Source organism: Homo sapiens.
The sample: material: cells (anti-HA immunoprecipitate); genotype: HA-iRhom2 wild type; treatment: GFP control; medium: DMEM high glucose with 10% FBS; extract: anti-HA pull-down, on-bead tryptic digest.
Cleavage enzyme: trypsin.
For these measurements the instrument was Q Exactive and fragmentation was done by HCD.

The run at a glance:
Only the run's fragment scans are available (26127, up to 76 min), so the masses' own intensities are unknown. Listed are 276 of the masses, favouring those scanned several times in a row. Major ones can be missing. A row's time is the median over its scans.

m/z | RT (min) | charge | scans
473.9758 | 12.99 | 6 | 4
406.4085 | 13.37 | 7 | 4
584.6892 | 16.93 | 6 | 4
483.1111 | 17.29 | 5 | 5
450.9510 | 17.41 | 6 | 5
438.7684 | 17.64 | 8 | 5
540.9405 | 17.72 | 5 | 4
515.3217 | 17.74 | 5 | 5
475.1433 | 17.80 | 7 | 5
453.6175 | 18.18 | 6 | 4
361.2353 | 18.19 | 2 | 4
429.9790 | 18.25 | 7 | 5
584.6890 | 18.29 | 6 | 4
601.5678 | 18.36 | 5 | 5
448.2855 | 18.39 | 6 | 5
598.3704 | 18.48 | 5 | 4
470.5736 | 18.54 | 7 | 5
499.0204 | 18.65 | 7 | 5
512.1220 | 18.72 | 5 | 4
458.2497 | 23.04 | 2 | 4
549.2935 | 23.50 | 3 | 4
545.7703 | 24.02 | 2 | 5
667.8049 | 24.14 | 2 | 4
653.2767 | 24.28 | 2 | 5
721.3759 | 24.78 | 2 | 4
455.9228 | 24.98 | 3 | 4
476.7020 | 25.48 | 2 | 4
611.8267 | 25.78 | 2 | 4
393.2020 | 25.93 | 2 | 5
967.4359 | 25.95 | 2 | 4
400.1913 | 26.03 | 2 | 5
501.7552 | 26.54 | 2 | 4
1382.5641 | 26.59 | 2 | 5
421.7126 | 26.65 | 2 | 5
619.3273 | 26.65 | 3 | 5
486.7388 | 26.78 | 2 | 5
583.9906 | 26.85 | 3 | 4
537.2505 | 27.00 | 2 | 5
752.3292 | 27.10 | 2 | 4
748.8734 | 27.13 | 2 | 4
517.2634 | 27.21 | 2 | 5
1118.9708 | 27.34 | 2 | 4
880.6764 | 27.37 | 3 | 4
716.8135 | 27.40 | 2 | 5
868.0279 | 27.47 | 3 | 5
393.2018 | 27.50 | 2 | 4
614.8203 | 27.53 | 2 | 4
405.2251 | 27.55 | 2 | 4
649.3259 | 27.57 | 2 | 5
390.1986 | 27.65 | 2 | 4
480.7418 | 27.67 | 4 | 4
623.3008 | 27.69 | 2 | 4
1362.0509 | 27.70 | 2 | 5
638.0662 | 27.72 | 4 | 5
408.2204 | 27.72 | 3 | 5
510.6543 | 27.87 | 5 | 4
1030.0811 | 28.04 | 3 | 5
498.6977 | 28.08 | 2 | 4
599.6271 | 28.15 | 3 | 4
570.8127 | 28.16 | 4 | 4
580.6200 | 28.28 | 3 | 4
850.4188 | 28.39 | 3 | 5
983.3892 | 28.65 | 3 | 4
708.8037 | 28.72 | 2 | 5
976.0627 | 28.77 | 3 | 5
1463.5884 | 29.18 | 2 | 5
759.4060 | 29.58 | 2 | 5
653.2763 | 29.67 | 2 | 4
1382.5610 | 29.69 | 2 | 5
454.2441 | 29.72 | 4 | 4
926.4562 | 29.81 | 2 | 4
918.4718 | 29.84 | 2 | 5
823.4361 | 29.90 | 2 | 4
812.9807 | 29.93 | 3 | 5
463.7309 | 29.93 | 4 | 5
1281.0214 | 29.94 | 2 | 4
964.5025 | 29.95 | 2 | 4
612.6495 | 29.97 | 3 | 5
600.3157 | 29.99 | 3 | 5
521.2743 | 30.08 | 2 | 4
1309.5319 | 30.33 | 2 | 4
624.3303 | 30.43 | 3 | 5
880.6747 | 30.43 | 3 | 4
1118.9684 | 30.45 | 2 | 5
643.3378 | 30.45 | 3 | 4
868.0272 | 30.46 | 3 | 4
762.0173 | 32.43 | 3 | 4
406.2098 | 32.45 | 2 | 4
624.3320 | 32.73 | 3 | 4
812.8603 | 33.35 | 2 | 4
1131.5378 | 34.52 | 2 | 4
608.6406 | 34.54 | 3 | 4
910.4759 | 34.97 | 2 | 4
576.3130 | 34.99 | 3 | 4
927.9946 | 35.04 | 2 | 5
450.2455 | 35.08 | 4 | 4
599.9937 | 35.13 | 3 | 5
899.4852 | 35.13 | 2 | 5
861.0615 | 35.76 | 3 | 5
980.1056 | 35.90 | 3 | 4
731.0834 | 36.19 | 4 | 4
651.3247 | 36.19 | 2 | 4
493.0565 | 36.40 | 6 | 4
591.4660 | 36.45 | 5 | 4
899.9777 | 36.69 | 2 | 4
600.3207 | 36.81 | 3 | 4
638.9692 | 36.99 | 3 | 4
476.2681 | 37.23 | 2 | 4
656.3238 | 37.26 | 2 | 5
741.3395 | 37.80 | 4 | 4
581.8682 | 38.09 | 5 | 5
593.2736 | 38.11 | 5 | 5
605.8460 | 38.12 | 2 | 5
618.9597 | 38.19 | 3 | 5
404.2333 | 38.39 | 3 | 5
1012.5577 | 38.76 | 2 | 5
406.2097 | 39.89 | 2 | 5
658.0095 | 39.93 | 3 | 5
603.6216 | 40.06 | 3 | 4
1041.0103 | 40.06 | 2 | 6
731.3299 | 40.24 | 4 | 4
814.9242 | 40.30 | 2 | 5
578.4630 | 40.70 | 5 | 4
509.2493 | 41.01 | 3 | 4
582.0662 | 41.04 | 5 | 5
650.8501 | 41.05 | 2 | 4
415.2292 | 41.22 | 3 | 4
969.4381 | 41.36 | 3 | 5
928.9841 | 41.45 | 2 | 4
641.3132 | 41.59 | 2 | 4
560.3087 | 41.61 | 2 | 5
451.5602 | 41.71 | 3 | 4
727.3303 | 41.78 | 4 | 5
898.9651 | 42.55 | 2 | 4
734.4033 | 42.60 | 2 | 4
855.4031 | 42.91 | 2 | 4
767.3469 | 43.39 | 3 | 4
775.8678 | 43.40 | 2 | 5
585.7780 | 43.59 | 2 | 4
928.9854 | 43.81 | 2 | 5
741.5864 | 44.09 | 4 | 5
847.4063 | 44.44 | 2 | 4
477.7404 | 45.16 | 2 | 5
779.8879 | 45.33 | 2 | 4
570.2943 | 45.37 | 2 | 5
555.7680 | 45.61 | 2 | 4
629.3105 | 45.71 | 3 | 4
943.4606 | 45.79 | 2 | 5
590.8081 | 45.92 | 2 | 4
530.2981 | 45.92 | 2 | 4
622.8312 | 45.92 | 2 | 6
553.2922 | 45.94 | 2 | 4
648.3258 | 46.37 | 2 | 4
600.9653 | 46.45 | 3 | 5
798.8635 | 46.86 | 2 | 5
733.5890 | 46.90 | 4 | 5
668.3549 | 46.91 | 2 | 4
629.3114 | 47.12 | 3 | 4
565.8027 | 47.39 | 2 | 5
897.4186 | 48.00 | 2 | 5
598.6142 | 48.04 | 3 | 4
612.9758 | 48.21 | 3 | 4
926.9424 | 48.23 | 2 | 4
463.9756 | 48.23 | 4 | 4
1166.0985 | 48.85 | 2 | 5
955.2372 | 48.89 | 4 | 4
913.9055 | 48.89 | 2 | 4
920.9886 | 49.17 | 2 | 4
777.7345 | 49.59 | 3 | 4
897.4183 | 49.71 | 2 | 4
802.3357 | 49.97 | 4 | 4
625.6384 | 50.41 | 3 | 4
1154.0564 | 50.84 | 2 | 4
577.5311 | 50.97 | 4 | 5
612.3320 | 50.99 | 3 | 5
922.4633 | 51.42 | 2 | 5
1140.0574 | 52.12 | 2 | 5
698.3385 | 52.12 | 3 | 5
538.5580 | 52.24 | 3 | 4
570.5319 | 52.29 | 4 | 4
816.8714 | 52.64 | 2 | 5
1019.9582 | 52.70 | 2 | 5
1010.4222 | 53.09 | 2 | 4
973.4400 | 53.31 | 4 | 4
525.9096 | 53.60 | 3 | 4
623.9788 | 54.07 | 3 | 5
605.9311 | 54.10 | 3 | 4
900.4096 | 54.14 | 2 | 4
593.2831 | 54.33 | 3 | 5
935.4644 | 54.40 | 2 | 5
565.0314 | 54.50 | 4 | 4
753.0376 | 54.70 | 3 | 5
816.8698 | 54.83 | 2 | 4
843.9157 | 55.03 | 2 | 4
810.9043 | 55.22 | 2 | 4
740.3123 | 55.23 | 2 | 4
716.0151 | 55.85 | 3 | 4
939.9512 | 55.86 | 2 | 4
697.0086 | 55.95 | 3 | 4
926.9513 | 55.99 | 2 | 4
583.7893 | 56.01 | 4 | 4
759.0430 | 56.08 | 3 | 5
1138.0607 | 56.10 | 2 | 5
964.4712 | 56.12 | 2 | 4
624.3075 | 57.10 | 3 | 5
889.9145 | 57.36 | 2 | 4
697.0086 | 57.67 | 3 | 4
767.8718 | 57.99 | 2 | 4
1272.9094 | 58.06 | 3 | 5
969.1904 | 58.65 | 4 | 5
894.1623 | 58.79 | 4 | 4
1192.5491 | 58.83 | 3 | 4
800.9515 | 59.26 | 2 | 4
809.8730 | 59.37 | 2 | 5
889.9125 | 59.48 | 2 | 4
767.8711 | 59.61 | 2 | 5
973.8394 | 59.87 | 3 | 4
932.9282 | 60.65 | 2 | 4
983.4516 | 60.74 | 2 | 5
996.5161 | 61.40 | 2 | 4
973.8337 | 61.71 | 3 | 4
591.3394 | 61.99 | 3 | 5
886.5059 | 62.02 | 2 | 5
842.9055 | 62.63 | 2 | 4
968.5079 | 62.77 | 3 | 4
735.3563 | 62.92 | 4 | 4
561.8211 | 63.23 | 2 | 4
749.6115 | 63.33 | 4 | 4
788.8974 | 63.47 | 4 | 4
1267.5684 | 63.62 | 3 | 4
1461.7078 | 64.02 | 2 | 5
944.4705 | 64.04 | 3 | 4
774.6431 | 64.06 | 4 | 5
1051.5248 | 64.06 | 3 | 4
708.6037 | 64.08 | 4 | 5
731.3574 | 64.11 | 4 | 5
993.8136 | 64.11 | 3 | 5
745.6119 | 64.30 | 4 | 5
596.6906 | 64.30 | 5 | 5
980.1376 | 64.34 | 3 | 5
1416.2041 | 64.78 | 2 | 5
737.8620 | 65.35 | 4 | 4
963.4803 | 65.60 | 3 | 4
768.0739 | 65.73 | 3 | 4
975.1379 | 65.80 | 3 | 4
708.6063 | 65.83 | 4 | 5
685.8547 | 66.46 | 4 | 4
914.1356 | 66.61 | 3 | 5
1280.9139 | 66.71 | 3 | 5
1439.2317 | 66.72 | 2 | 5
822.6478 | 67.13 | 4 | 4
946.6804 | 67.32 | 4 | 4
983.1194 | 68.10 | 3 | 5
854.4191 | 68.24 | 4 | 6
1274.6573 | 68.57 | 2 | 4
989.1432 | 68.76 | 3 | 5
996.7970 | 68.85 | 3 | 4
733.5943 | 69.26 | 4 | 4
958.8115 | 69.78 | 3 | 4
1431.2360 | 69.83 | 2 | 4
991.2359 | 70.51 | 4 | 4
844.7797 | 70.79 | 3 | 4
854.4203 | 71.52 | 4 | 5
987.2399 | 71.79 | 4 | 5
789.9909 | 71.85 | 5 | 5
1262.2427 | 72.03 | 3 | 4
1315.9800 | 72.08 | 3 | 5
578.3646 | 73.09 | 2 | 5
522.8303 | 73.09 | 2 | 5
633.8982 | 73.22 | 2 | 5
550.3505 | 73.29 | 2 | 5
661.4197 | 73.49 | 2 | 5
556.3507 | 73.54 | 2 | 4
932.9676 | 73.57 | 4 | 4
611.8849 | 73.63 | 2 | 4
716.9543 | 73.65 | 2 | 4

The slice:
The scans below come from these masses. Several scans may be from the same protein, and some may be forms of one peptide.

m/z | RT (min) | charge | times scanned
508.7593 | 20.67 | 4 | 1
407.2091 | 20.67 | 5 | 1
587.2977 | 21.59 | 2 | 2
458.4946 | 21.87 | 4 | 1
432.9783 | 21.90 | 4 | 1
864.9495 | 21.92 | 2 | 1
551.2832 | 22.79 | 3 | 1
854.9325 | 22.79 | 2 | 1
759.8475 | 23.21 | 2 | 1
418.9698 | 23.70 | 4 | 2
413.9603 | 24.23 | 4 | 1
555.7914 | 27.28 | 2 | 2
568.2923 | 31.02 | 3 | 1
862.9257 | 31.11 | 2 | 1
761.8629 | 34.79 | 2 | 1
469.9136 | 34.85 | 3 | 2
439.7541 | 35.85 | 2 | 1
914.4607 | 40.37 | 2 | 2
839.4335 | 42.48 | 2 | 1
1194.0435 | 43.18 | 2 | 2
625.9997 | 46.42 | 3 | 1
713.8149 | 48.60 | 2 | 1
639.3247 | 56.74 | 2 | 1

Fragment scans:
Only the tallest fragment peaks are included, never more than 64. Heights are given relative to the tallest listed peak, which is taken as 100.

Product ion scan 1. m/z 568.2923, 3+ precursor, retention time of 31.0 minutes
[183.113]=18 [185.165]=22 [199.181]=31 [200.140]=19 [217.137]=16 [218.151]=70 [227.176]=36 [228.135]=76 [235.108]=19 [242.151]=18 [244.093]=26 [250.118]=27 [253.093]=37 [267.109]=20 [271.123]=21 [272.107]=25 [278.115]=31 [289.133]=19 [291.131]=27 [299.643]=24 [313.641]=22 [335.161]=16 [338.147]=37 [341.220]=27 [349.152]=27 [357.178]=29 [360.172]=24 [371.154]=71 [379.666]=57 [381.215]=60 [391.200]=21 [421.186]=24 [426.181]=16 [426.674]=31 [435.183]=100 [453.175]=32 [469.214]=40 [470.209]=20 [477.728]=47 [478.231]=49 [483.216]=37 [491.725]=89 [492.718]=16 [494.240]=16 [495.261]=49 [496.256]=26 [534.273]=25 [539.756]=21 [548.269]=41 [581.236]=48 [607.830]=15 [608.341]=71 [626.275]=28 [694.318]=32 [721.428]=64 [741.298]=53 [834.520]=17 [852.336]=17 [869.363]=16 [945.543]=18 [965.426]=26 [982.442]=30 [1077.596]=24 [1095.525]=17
Peptide call: C[Carbamidomethyl]KAEHDQLLLNYAK [0.99]
Protein: Lamin-B1 (LMNB1, P20700)
Peak assignments:
ion	m/z
internal-LL-CO	199.181
y2-H2O	200.140
y2	218.151
internal-LL	227.176
internal-LN	228.135
internal-YA	235.108
internal-QL	242.151
internal-DQ	244.093
internal-NY-CO	250.118
internal-HD	253.093
internal-EH	267.109
b2-H2O	271.123
b2-NH3	272.107
internal-NY	278.115
b2	289.133
b5^2	313.641
internal-AEH	338.147
internal-LLN	341.220
internal-NYA	349.152
internal-DQL	357.178
b3	360.172
b6^2	371.154
y3	381.215
internal-LNY	391.200
b7-H2O^2	426.181
b7-NH3^2	426.674
b7^2	435.183
internal-AEHD	453.175
y4-NH3	478.231
b8-NH3^2	483.216
b8^2	491.725
internal-HDQL	494.240
y4	495.261
b9-NH3^2	539.756
b9^2	548.269
y10^2	607.830
y5	608.341
b5	626.275
y6	721.428
b6	741.298
y7	834.520
b7-NH3	852.336
b7	869.363
y8-NH3	945.543
b8-NH3	965.426
b8	982.442
y9	1077.596
b9	1095.525

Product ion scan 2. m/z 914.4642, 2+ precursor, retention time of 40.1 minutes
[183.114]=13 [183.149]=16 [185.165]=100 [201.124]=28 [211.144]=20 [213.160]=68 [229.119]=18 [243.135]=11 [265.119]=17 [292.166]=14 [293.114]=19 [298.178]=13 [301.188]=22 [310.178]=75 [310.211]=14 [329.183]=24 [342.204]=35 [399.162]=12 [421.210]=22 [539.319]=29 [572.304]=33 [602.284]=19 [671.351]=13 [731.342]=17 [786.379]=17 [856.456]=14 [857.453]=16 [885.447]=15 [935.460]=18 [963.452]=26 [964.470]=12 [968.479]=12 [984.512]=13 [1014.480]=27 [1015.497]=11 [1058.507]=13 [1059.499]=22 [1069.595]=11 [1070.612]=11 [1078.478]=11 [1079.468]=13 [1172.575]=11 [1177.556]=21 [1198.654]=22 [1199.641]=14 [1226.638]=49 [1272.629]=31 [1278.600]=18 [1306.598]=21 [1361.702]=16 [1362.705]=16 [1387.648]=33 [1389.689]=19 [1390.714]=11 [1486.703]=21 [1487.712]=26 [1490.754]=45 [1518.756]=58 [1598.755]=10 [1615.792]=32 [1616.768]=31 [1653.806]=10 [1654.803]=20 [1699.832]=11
Peptide call: LVEVDSGRQIEYEYK [0.99]
Protein: Lamin-B1 (LMNB1, P20700)
Peak assignments:
ion	m/z
a2	185.165
internal-VE-CO	201.124
b2	213.160
internal-VE	229.119
internal-IE	243.135
internal-EY-CO	265.119
y2-H2O	292.166
internal-EY	293.114
y2	310.178
b3	342.204
y3-H2O	421.210
y4	602.284
b8	856.456
b9	984.512
a11	1198.654
b11	1226.638
y10	1272.629
y11	1387.648
b12	1389.689
y12	1486.703
y12 M+1	1487.712
a13	1490.754
b13	1518.756
y13-NH3	1598.755
y13	1615.792

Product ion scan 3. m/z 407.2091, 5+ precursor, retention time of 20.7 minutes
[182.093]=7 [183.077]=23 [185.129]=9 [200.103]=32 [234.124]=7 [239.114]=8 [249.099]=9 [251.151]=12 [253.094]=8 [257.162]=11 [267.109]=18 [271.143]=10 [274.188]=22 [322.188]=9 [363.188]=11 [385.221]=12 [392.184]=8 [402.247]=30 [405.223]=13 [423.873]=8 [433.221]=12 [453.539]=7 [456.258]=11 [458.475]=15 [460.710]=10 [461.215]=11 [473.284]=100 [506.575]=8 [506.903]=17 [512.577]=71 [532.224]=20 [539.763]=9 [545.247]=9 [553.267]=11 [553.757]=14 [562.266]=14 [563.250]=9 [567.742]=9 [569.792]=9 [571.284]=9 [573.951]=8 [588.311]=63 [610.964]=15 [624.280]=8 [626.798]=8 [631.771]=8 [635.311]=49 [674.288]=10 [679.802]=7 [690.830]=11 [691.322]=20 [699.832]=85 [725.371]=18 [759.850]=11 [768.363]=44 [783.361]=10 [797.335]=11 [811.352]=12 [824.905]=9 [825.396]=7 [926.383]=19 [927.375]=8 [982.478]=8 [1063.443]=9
Peptide call: LAQALHEMREQHDAQVR [0.99]
Protein: Lamin-B1 (LMNB1, P20700)
Peak assignments:
ion	m/z
b2	185.129
internal-AQ	200.103
internal-HE-CO	239.114
internal-HE-H2O	249.099
internal-LH	251.151
internal-HD	253.094
y2-NH3	257.162
internal-HE	267.109
internal-AQA	271.143
y2	274.188
internal-ALH	322.188
y6^2	363.188
y3-NH3	385.221
y3	402.247
y10^3	423.873
y4-NH3	456.258
y4	473.284
y12^3	512.577
y9^2	569.792
y5-NH3	571.284
y14^3	573.951
y5	588.311
y10-NH3^2	626.798
y10^2	635.311
y11-H2O^2	690.830
y11-NH3^2	691.322
y11^2	699.832
y6	725.371
y12-NH3^2	759.850
y12^2	768.363
y13^2	824.905
y8	982.478

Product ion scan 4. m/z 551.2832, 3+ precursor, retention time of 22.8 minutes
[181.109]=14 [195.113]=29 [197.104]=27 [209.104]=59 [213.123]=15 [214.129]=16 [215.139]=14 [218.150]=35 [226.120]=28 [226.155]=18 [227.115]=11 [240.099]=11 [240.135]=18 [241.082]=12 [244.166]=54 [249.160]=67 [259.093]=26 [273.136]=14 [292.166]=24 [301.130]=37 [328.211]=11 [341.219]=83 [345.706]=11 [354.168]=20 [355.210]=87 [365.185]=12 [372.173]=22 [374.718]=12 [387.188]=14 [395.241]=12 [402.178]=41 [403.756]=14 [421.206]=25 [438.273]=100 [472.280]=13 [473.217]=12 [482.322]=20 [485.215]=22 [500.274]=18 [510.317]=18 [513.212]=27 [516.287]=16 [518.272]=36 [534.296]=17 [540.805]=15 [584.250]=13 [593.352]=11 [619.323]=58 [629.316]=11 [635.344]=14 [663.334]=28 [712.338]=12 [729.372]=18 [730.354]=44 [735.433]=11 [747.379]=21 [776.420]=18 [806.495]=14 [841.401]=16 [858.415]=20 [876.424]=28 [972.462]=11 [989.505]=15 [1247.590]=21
Peptide call: LYKEELEQTYHAK [0.99]
Protein: Lamin-B1 (LMNB1, P20700)
Peak assignments:
ion	m/z
y2	218.150
a2	249.160
y3	355.210
y6-H2O^2	365.185
internal-KEE	387.188
internal-TYH	402.178
internal-YKE	421.206
internal-TYHA	473.217
internal-KEEL	500.274
b4-H2O	516.287
y4	518.272
b4	534.296
y5	619.323
a5	635.344
b5	663.334
y6-H2O	729.372
y6-NH3	730.354
y6	747.379
b6	776.420
y7-H2O	858.415
y7	876.424
y8	989.505
y10	1247.590

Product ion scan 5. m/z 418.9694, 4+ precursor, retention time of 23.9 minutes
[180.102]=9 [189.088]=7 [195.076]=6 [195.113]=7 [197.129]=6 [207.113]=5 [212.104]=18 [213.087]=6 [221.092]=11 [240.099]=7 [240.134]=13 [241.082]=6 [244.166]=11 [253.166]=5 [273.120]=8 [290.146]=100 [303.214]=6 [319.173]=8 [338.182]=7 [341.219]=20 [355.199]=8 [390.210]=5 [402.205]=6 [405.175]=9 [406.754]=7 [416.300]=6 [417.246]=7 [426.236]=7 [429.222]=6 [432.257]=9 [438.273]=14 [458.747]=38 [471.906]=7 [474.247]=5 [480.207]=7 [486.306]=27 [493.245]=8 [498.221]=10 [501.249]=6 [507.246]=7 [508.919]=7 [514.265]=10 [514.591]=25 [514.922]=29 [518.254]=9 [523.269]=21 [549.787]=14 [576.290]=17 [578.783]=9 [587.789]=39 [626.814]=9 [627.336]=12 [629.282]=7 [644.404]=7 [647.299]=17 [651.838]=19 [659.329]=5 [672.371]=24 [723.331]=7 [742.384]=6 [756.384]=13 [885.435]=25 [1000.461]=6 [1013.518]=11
Peptide call: LQEKEELRELN[Deamidated]DR [0.99]
Protein: Lamin-B1 (LMNB1, P20700) (or a close relative)
Peak assignments:
ion	m/z
y2-NH3	273.120
y2	290.146
y6^2	402.205
y3	405.175
y7^2	458.747
y8-H2O^2	514.265
y4	518.254
y8^2	523.269
y9-H2O^2	578.783
y9^2	587.789
y5	647.299
y10^2	651.838

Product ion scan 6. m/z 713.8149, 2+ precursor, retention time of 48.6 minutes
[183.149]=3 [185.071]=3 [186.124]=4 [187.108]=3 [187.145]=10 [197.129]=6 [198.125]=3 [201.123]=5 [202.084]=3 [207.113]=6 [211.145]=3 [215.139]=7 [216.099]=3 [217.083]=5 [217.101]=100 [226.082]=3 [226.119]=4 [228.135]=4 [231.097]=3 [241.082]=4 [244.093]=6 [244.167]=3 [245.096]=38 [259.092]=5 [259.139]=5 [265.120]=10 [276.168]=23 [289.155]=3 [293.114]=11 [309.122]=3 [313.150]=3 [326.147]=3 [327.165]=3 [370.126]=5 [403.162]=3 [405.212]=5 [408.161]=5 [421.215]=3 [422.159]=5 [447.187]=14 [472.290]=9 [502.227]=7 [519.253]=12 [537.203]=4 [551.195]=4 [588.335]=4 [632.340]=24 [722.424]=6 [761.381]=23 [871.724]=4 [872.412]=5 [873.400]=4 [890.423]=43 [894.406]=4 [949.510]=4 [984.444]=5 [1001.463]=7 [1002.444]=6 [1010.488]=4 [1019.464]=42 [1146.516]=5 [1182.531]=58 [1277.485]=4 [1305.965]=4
Peptide call: [Delta:H(2)C(2)]-SMYEEEINETR [0.80] / another sequence or form [0.20]
Protein: Lamin-B1 (LMNB1, P20700), if the peptide is right
Peak assignments:
ion	m/z
internal-NE-CO	216.099
a2	217.101
internal-NE-H2O	226.082
internal-IN	228.135
internal-ET	231.097
internal-EE-H2O	241.082
internal-NE	244.093
b2	245.096
internal-EE	259.092
y2-NH3	259.139
internal-YE-CO	265.120
y2	276.168
internal-YE	293.114
y3	405.212
b3	408.161
internal-YEE	422.159
y4-NH3	502.227
y4	519.253
b4	537.203
y5	632.340
y6	761.381
y7-H2O	872.412
y7-NH3	873.400
y7	890.423
y8-H2O	1001.463
y8-NH3	1002.444
y8	1019.464
y9	1182.531

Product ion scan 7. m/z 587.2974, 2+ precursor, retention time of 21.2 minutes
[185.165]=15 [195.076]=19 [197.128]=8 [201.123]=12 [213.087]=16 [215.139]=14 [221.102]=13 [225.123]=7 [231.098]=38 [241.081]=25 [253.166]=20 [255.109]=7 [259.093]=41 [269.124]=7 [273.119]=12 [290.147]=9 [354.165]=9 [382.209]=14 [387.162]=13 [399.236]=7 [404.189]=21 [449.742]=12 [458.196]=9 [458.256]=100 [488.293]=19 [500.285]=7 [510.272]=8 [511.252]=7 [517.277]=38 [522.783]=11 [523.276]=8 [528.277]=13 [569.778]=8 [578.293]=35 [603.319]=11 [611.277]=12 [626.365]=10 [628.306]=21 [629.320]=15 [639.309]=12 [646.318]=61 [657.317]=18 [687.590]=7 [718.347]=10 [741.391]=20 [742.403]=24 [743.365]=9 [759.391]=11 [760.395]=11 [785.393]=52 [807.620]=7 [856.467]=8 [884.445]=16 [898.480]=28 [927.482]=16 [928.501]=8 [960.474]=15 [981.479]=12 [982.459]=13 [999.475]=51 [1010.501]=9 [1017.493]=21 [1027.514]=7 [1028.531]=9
Peptide call: EELRELNDR [0.99]
Protein: Lamin-B1 (LMNB1, P20700) (or a close relative)
Peak assignments:
ion	m/z
a2	231.098
b2-H2O	241.081
b2	259.093
y2-NH3	273.119
y2	290.147
b3-H2O	354.165
y3-NH3	387.162
internal-ELR	399.236
y3	404.189
y7-NH3^2	449.742
y7^2	458.256
a4	500.285
b4-H2O	510.272
b4-NH3	511.252
y4	517.277
y8^2	522.783
b4	528.277
parent-H2O^2	578.293
y5-H2O	628.306
b5-H2O	639.309
y5	646.318
b5	657.317
y6-NH3	785.393
b7	884.445
y7-NH3	898.480
b8-H2O	981.479
b8-NH3	982.459
b8	999.475
y8-NH3	1027.514

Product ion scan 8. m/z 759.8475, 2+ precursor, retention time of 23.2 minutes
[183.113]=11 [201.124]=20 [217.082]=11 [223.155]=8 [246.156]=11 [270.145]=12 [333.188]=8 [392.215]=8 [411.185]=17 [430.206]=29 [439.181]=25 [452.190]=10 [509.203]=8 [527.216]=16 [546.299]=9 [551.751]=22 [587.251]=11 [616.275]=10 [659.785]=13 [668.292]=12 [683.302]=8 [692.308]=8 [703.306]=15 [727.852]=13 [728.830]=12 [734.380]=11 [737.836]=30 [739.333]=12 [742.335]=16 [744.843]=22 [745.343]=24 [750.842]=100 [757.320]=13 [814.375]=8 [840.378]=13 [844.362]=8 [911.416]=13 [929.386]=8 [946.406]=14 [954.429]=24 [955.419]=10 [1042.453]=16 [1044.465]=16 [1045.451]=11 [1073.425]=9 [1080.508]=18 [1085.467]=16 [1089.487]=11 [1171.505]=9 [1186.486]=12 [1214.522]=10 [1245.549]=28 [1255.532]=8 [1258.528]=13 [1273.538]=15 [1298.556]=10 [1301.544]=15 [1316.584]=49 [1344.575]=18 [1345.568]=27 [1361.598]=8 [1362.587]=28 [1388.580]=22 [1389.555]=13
Peptide call: LSSEMNTSTVNSAR with a sodium ion in place of a proton (+21.982 Da) (unlocalised) [0.90]
Protein: Lamin-B1 (LMNB1, P20700)
Peak assignments:
ion	m/z
b2-H2O	183.113
b2	201.124
y2	246.156
b3-H2O	270.145
y3	333.188
a4	411.185
y4-NH3	430.206
b4	439.181
y5	546.299
y11^2	616.275
y12^2	659.785
y13^2	703.306
y7	734.380
parent-H2O^2	750.842
y10	1080.508
y11-NH3	1214.522
a12	1245.549
b12-H2O	1255.532
b12	1273.538
y12-NH3	1301.544
a13	1316.584
b13	1344.575
b13 M+1	1345.568
y13-NH3	1388.580

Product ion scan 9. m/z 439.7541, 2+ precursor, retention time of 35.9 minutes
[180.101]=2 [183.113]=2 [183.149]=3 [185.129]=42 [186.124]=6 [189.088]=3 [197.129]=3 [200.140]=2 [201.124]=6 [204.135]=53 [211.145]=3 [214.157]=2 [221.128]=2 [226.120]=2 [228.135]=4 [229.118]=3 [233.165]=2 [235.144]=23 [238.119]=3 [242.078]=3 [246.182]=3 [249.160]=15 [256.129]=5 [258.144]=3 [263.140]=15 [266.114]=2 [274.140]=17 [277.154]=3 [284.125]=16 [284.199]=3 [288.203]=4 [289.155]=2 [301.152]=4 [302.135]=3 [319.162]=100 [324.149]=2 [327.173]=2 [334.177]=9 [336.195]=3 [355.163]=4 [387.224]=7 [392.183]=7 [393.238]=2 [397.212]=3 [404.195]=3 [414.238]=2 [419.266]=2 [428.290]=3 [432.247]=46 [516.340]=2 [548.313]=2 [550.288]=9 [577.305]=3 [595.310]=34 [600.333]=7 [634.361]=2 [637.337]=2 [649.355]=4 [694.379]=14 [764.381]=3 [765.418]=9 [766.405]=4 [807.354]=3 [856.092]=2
Peptide call: LAVYIDK[Carbamidomethyl] [0.75] / another sequence or form [0.25]
Protein: Lamin-B1 (LMNB1, P20700), if the peptide is right
Peak assignments:
ion	m/z
b2	185.129
y1-H2O	186.124
internal-ID-CO	201.124
y1	204.135
internal-ID	229.118
internal-VY-CO	235.144
internal-YI-CO	249.160
internal-VY	263.140
internal-YI	277.154
b3	284.199
y4-H2O^2	289.155
y2-H2O	301.152
y2-NH3	302.135
y2	319.162
internal-AVY	334.177
internal-YID	392.183
y3-H2O	414.238
y3	432.247
y4-H2O	577.305
y4	595.310
y5	694.379
y6	765.418

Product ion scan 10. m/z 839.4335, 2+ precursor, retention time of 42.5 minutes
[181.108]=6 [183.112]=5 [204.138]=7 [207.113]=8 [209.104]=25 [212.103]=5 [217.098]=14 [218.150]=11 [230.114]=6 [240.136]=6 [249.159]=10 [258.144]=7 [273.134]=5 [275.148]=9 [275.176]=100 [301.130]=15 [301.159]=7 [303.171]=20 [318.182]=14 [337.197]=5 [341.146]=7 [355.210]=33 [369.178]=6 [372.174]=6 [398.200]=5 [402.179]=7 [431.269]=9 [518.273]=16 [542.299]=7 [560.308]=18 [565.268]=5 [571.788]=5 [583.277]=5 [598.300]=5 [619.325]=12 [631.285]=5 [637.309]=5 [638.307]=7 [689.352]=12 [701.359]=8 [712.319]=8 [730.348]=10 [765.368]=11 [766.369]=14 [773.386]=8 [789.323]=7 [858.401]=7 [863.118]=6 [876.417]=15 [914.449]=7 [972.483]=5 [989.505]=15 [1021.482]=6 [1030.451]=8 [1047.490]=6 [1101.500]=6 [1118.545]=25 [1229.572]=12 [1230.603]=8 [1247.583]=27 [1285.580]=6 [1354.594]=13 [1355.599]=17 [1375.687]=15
Relative to scan 4, this peptide measures about 26.02 Da heavier. Recurring here: scan 4's y2, y3, y4, y5, y7, y8 and y10. Shifted by that mass: that scan's b4 to 560.308, b5 to 689.352.
Peptide call: [Delta:H(2)C(2)]-LYKEELEQTYHAK [0.90]
Protein: Lamin-B1 (LMNB1, P20700)
Peak assignments:
ion	m/z
internal-HA-CO	181.108
internal-HA	209.104
internal-QT-H2O	212.103
y2	218.150
internal-QT	230.114
internal-KE-H2O	240.136
internal-KE	258.144
internal-YH-CO	273.134
a2	275.176
internal-YH	301.130
b2	303.171
y3-H2O	337.197
y3	355.210
internal-EEL	372.174
internal-TYH	402.179
b3	431.269
y4	518.273
b4-H2O	542.299
b4	560.308
b9-H2O^2	571.788
y5	619.325
b5	689.352
y6-NH3	730.348
b12^2	766.369
y7-H2O	858.401
y7	876.417
b7-NH3	914.449
y8-NH3	972.483
y8	989.505
y9	1118.545
y10-H2O	1229.572
y10	1247.583
y11	1375.687

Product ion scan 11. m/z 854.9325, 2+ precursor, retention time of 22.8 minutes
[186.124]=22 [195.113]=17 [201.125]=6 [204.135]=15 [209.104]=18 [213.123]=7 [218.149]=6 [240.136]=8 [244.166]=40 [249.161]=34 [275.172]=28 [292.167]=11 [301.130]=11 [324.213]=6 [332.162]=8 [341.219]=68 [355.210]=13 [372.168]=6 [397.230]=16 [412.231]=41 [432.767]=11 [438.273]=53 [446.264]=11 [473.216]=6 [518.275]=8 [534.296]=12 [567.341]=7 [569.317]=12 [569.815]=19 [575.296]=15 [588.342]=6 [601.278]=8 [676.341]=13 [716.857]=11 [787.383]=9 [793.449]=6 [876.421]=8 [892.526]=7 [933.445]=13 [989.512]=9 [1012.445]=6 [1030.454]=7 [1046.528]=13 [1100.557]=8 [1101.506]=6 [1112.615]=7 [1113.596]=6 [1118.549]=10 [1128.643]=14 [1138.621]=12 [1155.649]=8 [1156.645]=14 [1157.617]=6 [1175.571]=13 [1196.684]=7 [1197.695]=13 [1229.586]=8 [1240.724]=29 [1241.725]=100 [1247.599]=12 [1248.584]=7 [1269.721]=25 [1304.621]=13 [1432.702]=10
Relative to scan 4, the neutral mass is about 57.02 Da heavier. The peaks in common include that scan's b4. Shifted by that mass: scan 4's y2 to 275.172, y3 to 412.231, y4 to 575.296, y5 to 676.341, y7 to 933.445.
Peptide call: LYKEELEQTYHAK[Carbamidomethyl] [0.75] / another sequence or form [0.25]
Protein: Lamin-B1 (LMNB1, P20700), if the peptide is right
Peak assignments:
ion	m/z
y1-H2O	186.124
y1	204.135
a2	249.161
y2	275.172
internal-YHA	372.168
y3	412.231
internal-TYHA	473.216
b4	534.296
y4	575.296
y5	676.341
y11^2	716.857
y6-NH3	787.383
y7	933.445
y8	1046.528
y9	1175.571
y10	1304.621
y11	1432.702

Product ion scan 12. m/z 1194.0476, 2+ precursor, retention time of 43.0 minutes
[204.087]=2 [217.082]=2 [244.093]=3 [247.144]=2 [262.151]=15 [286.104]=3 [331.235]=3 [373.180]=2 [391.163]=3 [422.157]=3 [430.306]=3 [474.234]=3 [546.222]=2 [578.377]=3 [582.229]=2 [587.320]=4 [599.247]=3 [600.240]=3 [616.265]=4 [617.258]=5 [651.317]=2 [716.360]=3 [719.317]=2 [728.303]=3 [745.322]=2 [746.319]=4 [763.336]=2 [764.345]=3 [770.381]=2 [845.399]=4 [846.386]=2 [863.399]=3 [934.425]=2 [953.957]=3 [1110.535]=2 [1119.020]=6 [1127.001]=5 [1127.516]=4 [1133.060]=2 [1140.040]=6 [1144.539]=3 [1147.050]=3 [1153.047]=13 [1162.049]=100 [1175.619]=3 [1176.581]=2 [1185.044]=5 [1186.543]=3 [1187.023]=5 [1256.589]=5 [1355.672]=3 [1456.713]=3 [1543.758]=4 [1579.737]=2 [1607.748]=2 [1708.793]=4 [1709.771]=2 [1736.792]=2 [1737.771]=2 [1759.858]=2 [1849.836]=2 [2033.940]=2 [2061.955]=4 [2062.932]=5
Peptide call: LSSEMNTSTVNSAREELM[Oxidation]ESR [0.90]
Protein: Lamin-B1 (LMNB1, P20700)
Peak assignments:
ion	m/z
y2	262.151
y3-H2O	373.180
y4-CH4SO	474.234
y5-CH4SO	587.320
y5	651.317
y6-CH4SO	716.360
b7-H2O	745.322
b7-NH3	746.319
b7	763.336
y15^2	863.399
parent-CH4SO^2	1162.049
parent-H2O^2	1185.044
b15	1607.748
y15-NH3	1708.793
b16	1736.792
b17	1849.836
b19-CH4SO	2061.955

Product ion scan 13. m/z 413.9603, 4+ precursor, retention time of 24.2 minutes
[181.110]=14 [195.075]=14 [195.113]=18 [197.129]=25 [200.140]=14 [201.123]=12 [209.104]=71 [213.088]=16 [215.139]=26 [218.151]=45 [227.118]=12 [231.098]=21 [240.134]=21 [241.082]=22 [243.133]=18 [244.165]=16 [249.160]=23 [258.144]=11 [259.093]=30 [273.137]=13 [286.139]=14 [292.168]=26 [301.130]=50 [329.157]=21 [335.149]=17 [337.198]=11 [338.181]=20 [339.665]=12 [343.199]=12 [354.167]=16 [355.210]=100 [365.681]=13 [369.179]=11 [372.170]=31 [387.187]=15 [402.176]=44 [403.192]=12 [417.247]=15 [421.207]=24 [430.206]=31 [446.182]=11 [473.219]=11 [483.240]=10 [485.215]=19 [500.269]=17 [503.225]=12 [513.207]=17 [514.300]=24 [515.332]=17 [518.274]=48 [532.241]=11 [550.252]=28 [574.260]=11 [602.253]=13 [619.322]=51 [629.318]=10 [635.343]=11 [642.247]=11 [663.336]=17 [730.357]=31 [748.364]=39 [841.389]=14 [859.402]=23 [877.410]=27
Against scan 4, the neutral mass is about 0.98 Da heavier. Shared peaks include that scan's b5, y2, y3, y4 and y5. Shifted by that mass: that scan's y6 to 748.364, y7 to 877.410.
Peptide call: LYKEELEQ[Deamidated]TYHAK [0.99]
Protein: Lamin-B1 (LMNB1, P20700)
Peak assignments:
ion	m/z
y2-H2O	200.140
y2-NH3	201.123
y2	218.151
a2	249.160
y3-H2O	337.198
y3-NH3	338.181
y3	355.210
y6-H2O^2	365.681
internal-KEE-H2O	369.179
internal-YHA	372.170
internal-KEE	387.187
internal-TYH	402.176
internal-YKE	421.207
y7-H2O^2	430.206
internal-TYHA	473.219
internal-KEEL	500.269
y4	518.274
internal-YKEE	550.252
y5	619.322
a5	635.343
b5	663.336
y6-H2O	730.357
y6	748.364
y7-H2O	859.402
y7	877.410

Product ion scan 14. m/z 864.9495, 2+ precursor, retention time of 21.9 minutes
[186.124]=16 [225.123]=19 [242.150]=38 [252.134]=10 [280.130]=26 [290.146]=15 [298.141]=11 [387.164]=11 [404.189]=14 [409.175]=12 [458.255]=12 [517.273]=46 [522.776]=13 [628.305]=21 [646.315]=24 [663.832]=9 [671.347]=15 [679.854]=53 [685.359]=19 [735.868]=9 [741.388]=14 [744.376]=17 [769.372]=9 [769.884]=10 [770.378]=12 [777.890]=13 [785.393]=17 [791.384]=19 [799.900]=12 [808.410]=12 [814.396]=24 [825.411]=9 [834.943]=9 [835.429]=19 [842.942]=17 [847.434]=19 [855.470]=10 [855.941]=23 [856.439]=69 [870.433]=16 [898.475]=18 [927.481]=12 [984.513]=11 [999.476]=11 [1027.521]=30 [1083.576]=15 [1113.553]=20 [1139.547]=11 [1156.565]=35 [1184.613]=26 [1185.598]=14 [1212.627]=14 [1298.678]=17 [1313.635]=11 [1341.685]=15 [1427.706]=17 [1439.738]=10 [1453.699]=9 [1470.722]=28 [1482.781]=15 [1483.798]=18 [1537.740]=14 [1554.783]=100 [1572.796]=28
Compared with scan 7, the neutral mass is about 555.30 Da heavier. Shared peaks include scan 7's y2, y3, y4, y5, y7^2 and y8^2. Shifted by that mass: scan 7's b2 to 814.396 (b6 here), b4 to 1083.576 (b8 here), b5 to 1212.627 (b9 here), b7 to 1439.738 (b11 here), b8 to 1554.783 (b12 here).
Peptide call: LQEK[Carbamidomethyl]EELRELNDR [0.70] / another sequence or form [0.30]
Protein: Lamin-B1 (LMNB1, P20700) (or a close relative), if the peptide is right
Peak assignments:
ion	m/z
b2-NH3	225.123
b2	242.150
y2	290.146
y3-NH3	387.164
y3	404.189
y7^2	458.255
y4	517.273
y8^2	522.776
y5-H2O	628.305
y5	646.315
y10-NH3^2	671.347
y10^2	679.854
b5	685.359
y11-NH3^2	735.868
y11^2	744.376
b12-NH3^2	769.372
b12^2	777.890
y6-NH3	785.393
y12-NH3^2	799.900
y12^2	808.410
b6	814.396
parent-H2O^2	855.941
parent-NH3^2	856.439
y7-NH3	898.475
b7	927.481
y8-NH3	1027.521
b8	1083.576
y9-NH3	1156.565
b9	1212.627
y10-NH3	1341.685
b11	1439.738
y11-NH3	1470.722
b12-NH3	1537.740
b12	1554.783

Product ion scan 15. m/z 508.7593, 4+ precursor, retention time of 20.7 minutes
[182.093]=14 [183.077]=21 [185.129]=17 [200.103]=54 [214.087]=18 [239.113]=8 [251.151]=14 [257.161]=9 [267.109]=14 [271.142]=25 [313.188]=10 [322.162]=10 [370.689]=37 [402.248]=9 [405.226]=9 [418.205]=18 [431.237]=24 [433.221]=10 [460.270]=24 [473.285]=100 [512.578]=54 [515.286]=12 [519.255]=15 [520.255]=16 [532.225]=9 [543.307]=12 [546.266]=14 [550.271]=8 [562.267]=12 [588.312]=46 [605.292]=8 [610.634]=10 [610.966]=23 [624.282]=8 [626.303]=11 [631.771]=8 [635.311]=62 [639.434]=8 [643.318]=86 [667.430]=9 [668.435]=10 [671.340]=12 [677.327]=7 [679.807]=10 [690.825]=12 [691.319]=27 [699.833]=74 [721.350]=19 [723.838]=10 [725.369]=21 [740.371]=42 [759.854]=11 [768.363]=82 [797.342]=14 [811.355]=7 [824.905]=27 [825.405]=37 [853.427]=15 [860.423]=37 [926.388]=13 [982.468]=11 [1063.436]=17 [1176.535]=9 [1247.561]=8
The same neutral mass as scan 3, at another charge and at about the same time. The peaks in common include scan 3's y5, y6, y8, y10^2, y11^2, y12^2, y12^3 and y13^2.
Peptide call: LAQALHEMREQHDAQVR [0.99]
Protein: Lamin-B1 (LMNB1, P20700)
Peak assignments:
ion	m/z
b2	185.129
internal-AQ	200.103
internal-HE-CO	239.113
internal-LH	251.151
y2-NH3	257.161
internal-HE	267.109
internal-AQA	271.142
b3	313.188
y3	402.248
y4	473.285
y12^3	512.578
y13^3	550.271
y5	588.312
y10-H2O^2	626.303
y10^2	635.311
y11-H2O^2	690.825
y11-NH3^2	691.319
y11^2	699.833
y6	725.369
y12-NH3^2	759.854
y12^2	768.363
y13^2	824.905
y13^2 M+1	825.405
y7	853.427
y14^2	860.423
y8	982.468
Further peaks fit a co-eluting peptide: RVLGQLHGGPSSC[Carbamidomethyl]SATGADR (4+), giving y4 418.205, y5 519.255, b6 667.430, y7 677.327

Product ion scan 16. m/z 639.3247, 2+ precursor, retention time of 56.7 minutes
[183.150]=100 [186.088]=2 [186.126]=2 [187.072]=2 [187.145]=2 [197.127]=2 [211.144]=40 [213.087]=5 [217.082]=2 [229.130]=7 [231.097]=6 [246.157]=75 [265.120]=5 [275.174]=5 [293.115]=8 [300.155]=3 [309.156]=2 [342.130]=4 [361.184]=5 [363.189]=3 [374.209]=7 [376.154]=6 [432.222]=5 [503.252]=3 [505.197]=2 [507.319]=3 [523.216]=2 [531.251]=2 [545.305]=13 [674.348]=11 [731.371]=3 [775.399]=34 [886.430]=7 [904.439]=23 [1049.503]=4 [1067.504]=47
Peptide call: [Delta:H(2)C(2)]-ALYETELADAR [0.85] / another sequence or form [0.15]
Protein: Lamin-B1 (LMNB1, P20700)
Peak assignments:
ion	m/z
a2	183.150
internal-AD	187.072
b2	211.144
internal-ET-H2O	213.087
y2-NH3	229.130
internal-ET	231.097
y2	246.157
internal-YE-CO	265.120
internal-YE	293.115
internal-LAD	300.155
y3	361.184
b3	374.209
y4	432.222
b4	503.252
y5	545.305
y6	674.348
y7	775.399
y8-H2O	886.430
y8	904.439
y9	1067.504

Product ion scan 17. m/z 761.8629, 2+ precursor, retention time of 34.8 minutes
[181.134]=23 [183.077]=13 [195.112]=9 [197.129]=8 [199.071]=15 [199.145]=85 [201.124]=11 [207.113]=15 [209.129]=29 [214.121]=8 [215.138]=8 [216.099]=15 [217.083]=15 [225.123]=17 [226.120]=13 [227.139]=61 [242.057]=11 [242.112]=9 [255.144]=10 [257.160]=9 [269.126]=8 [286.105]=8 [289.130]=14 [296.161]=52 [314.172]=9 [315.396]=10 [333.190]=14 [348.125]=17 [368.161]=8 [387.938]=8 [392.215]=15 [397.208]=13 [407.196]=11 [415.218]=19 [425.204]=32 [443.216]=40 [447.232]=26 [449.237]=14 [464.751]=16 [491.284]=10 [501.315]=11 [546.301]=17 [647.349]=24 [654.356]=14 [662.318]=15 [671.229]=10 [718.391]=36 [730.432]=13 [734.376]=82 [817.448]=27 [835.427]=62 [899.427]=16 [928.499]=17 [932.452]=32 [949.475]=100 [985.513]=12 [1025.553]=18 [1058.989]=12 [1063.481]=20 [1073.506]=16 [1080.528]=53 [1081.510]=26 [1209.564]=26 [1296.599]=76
Compared with scan 8, this peptide measures about 4.03 Da heavier. The peaks in common include scan 8's y3, y5, y7 and y10. Shifted by that mass: scan 8's b4 to 443.216.
Peptide call: [Delta:H(2)C(2)]-LSSEMNTSTVNSAR [0.85] / another sequence or form [0.15]
Protein: Lamin-B1 (LMNB1, P20700)
Peak assignments:
ion	m/z
internal-SE-H2O	199.071
a2	199.145
internal-TV	201.124
b2-H2O	209.129
internal-VN	214.121
internal-NT	216.099
internal-SE	217.083
b2	227.139
b3-H2O	296.161
b3	314.172
y3	333.190
internal-SEM	348.125
a4	415.218
b4-H2O	425.204
b4	443.216
y4	447.232
y5	546.301
y6	647.349
y7	734.376
y8	835.427
y9-NH3	932.452
y9	949.475
y10-NH3	1063.481
y10	1080.528
y11	1209.564
y12	1296.599

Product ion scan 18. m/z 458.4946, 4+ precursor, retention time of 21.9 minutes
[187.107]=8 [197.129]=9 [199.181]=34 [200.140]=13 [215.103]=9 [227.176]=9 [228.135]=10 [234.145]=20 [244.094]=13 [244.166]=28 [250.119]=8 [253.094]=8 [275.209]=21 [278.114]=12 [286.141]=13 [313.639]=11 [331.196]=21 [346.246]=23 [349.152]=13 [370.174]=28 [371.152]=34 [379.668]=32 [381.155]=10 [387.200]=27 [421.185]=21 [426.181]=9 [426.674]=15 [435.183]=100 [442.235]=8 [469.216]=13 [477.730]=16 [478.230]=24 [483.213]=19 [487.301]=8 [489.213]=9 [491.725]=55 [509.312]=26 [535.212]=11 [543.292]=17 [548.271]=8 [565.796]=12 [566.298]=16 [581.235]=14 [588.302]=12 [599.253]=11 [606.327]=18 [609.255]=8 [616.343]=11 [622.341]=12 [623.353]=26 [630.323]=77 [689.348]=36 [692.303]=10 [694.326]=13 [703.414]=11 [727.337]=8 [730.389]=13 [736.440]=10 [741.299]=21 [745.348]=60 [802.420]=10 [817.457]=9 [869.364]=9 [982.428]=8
Compared with scan 1, this peptide measures about 128.09 Da heavier. Shared peaks include that scan's b5^2, b6, b6^2, b7, b7^2, b8, b8^2 and b9^2. Shifted by that mass: that scan's y2 to 346.246 (y3 here), y3 to 509.312 (y4 here), y4 to 623.353 (y5 here), y5 to 736.440 (y6 here).
Peptide call: C[Carbamidomethyl]KAEHDQLLLNYAKK [0.99]
Protein: Lamin-B1 (LMNB1, P20700)
Peak assignments:
ion	m/z
y2	275.209
b5^2	313.639
y3	346.246
internal-NYA	349.152
b6^2	371.152
internal-HDQ	381.155
b7-H2O^2	426.181
b7-NH3^2	426.674
b7^2	435.183
b8-NH3^2	483.213
b4	489.213
b8^2	491.725
y4	509.312
b9^2	548.271
y5-NH3	606.327
b5-NH3	609.255
y5	623.353
y6	736.440
b6	741.299
b7	869.364
b8	982.428

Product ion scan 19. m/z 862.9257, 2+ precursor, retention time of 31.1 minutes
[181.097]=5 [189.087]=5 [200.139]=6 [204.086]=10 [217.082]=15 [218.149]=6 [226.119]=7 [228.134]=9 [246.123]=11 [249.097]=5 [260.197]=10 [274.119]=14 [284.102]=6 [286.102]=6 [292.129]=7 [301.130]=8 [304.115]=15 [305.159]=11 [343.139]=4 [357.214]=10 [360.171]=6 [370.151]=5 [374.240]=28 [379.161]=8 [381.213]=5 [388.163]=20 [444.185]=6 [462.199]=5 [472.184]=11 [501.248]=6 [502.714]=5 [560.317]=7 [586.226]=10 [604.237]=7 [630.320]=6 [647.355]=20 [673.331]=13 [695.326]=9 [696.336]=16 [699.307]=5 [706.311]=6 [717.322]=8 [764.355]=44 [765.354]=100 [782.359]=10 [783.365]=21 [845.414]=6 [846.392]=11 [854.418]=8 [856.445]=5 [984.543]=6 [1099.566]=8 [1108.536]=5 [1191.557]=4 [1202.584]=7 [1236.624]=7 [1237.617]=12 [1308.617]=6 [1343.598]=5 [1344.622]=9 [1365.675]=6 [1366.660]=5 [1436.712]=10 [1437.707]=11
Peptide call: C[Carbamidomethyl]KAEHDQLLLNYAK with a sodium ion in place of a proton (+21.982 Da); the site is not settled [0.40] / another sequence or form [0.60]
Protein: Lamin-B1 (LMNB1, P20700), if the peptide is right
Peak assignments:
ion	m/z
y2-H2O	200.139
y2	218.149
b3-NH3	343.139
b3	360.171
y3	381.213
b4-NH3	472.184
b8^2	502.714
parent-NH3^2	854.418
y9	1099.566
y10	1236.624
b11	1344.622
y11	1365.675
y12	1436.712
y12 M+1	1437.707

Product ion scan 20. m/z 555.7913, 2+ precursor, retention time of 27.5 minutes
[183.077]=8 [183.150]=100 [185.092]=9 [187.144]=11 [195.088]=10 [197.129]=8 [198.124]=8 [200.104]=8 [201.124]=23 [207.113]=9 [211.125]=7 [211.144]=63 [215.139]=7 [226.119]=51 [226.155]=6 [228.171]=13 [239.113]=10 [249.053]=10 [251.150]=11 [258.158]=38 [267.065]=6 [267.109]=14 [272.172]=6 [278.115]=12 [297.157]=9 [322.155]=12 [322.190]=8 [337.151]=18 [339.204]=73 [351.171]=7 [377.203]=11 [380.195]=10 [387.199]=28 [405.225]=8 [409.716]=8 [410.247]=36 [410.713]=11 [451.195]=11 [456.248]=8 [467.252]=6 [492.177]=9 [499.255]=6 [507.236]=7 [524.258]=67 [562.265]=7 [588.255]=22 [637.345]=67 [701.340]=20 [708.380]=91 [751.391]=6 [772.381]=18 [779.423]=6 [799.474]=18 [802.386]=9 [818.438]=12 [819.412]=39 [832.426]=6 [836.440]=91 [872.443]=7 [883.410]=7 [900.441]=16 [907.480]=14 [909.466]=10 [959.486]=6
Peptide call: [Delta:H(2)C(2)]-LAQALHEM[Oxidation]R [0.75] / another sequence or form [0.25]
Protein: Lamin-B1 (LMNB1, P20700), if the peptide is right
Peak assignments:
ion	m/z
a2	183.150
b2	211.144
y2-CH4SO	258.158
y2	322.155
internal-ALH	322.190
b3	339.204
y5^2	351.171
internal-LHE	380.195
y3-CH4SO	387.199
b4	410.247
y3	451.195
y4-CH4SO	524.258
y4	588.255
y5-CH4SO	637.345
y5	701.340
y6-CH4SO	708.380
y6	772.381
y7-CH4SO	836.440
y7-NH3	883.410
y7	900.441
y8-CH4SO	907.480

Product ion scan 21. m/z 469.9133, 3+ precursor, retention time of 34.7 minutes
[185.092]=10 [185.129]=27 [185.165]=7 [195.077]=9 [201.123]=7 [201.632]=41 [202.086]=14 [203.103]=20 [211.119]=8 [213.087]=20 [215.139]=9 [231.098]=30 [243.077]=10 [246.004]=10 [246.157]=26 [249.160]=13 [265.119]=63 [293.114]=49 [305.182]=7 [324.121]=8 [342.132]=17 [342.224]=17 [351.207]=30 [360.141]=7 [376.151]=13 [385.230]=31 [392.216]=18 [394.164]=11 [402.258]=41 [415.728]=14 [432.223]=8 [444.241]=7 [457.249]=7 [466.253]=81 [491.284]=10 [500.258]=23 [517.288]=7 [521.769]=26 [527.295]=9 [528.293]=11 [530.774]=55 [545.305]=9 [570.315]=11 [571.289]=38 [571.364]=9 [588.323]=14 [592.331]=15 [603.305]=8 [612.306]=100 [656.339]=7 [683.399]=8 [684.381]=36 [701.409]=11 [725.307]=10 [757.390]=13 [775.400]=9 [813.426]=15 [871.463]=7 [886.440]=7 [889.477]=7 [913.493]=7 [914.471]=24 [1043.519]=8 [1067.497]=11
Peptide call: ALYETELADARR [0.99]
Protein: Lamin-B1 (LMNB1, P20700)
Peak assignments:
ion	m/z
b2	185.129
y3^2	201.632
internal-ET-CO	203.103
internal-ET-H2O	213.087
internal-ET	231.098
internal-YE-CO	265.119
internal-YE	293.114
internal-ETE-H2O	342.132
y6^2	351.207
internal-ETE	360.141
internal-YET-H2O	376.151
y3-NH3	385.230
internal-YET	394.164
y3	402.258
y7^2	415.728
y8-H2O^2	457.249
y8^2	466.253
y4-NH3	500.258
y4	517.288
y9-H2O^2	521.769
y9^2	530.774
y5-H2O	570.315
y5	588.323
y10-H2O^2	603.305
y10^2	612.306
y6-H2O	683.399
y6-NH3	684.381
y6	701.409
y7-NH3	813.426
y8-H2O	913.493
y8-NH3	914.471
y9-NH3	1043.519

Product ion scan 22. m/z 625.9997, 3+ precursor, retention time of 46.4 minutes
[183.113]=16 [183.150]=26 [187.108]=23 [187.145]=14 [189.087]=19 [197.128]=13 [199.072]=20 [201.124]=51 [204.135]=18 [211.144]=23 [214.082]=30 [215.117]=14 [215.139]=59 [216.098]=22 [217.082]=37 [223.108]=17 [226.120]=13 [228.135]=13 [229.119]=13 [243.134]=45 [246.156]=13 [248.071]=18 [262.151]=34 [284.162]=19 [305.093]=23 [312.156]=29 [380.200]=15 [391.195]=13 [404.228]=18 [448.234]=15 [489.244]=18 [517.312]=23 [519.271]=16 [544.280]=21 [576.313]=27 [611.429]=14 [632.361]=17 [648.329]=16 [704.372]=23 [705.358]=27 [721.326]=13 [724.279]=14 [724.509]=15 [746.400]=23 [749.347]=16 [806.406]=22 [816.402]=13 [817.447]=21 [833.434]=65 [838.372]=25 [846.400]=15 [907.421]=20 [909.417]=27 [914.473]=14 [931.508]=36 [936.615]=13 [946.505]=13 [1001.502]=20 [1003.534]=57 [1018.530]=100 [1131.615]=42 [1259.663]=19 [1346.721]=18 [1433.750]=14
Peptide call: IESLSSQLSNLQK[Carbamidomethyl]ESR [0.75] / another sequence or form [0.25]
Protein: Lamin-B1 (LMNB1, P20700), if the peptide is right
Peak assignments:
ion	m/z
a2	215.139
b2	243.134
y2	262.151
b3-H2O	312.156
y3	391.195
y4	576.313
y5	704.372
y6	817.447
y7-NH3	914.473
y7	931.508
y8-NH3	1001.502
y8	1018.530
y9	1131.615
y10	1259.663
y11	1346.721
y12	1433.750

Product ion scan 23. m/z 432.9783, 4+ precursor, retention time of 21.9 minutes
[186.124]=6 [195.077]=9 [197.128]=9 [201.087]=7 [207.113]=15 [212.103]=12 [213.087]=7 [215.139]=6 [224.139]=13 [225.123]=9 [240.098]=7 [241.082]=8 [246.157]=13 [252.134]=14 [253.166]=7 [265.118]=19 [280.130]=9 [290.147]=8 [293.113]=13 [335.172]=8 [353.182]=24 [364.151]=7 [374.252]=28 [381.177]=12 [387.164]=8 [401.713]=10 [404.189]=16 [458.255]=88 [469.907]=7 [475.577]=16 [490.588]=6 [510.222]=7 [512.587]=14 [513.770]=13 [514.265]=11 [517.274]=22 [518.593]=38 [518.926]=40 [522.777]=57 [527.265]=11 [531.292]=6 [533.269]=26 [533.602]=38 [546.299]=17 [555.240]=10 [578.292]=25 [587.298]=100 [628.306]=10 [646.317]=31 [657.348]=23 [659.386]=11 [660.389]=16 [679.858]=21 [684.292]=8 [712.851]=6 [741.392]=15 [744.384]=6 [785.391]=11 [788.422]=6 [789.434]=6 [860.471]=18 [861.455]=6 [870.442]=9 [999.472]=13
Against scan 7, this peptide measures about 555.30 Da heavier. Shared peaks include scan 7's y2, y3, y4, y5, y7^2 and y8^2.
Peptide call: LQEK[Carbamidomethyl]EELRELNDR [0.70] / another sequence or form [0.30]
Protein: Lamin-B1 (LMNB1, P20700) (or a close relative), if the peptide is right
Peak assignments:
ion	m/z
b2-H2O	224.139
b2-NH3	225.123
y2	290.147
b3-H2O	353.182
y3-NH3	387.164
y6^2	401.713
y3	404.189
y7^2	458.255
y8-H2O^2	513.770
y8-NH3^2	514.265
y4	517.274
y8^2	522.777
y9-H2O^2	578.292
y9^2	587.298
y5-H2O	628.306
y5	646.317
y10^2	679.858
y11^2	744.384
y6-NH3	785.391

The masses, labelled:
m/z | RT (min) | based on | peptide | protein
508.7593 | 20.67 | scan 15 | LAQALHEMREQHDAQVR | LMNB1
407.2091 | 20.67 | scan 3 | LAQALHEMREQHDAQVR | LMNB1
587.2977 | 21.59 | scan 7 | EELRELNDR | LMNB1 (or a close relative)
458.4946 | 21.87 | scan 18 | C[Carbamidomethyl]KAEHDQLLLNYAKK | LMNB1
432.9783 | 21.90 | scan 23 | LQEK[Carbamidomethyl]EELRELNDR (uncertain) | LMNB1 (or a close relative), if the peptide is right
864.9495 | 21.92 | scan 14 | LQEK[Carbamidomethyl]EELRELNDR (uncertain) | LMNB1 (or a close relative), if the peptide is right
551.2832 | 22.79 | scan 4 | LYKEELEQTYHAK | LMNB1
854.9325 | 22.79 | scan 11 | LYKEELEQTYHAK[Carbamidomethyl] (uncertain) | LMNB1, if the peptide is right
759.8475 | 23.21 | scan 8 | LSSEMNTSTVNSAR plus a sodium ion in place of a proton (+21.982 Da), site not determined | LMNB1
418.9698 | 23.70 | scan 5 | LQEKEELRELN[Deamidated]DR | LMNB1 (or a close relative)
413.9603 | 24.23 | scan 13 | LYKEELEQ[Deamidated]TYHAK | LMNB1
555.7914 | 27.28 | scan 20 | [Delta:H(2)C(2)]-LAQALHEM[Oxidation]R (uncertain) | LMNB1, if the peptide is right
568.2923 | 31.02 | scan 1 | C[Carbamidomethyl]KAEHDQLLLNYAK | LMNB1
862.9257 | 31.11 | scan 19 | C[Carbamidomethyl]KAEHDQLLLNYAK, carrying a sodium ion in place of a proton (+21.982 Da) at an undetermined site (only a guess) | LMNB1, if the peptide is right
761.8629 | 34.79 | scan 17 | [Delta:H(2)C(2)]-LSSEMNTSTVNSAR | LMNB1
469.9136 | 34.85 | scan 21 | ALYETELADARR | LMNB1
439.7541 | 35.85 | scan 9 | LAVYIDK[Carbamidomethyl] (uncertain) | LMNB1, if the peptide is right
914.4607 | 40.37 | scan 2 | LVEVDSGRQIEYEYK | LMNB1
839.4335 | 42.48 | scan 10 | [Delta:H(2)C(2)]-LYKEELEQTYHAK | LMNB1
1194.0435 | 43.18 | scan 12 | LSSEMNTSTVNSAREELM[Oxidation]ESR | LMNB1
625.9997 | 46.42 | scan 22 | IESLSSQLSNLQK[Carbamidomethyl]ESR (uncertain) | LMNB1, if the peptide is right
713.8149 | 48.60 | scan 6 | [Delta:H(2)C(2)]-SMYEEEINETR (uncertain) | LMNB1, if the peptide is right
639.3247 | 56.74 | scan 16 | [Delta:H(2)C(2)]-ALYETELADAR | LMNB1

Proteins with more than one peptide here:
- Scans 1, 2, 3, 4, 5, 7, 8, 10, 12, 13, 15, 16, 17, 18 and 21: 11 peptides of Lamin-B1 (LMNB1, P20700). These scans cover residues 30-42, 80-91, 110-124, 227-271 and 277-297 of its 586 residues. 2 of the peptides could also come from a close relative. Scans 6, 9, 11, 14, 19, 20, 22 and 23 may belong here too.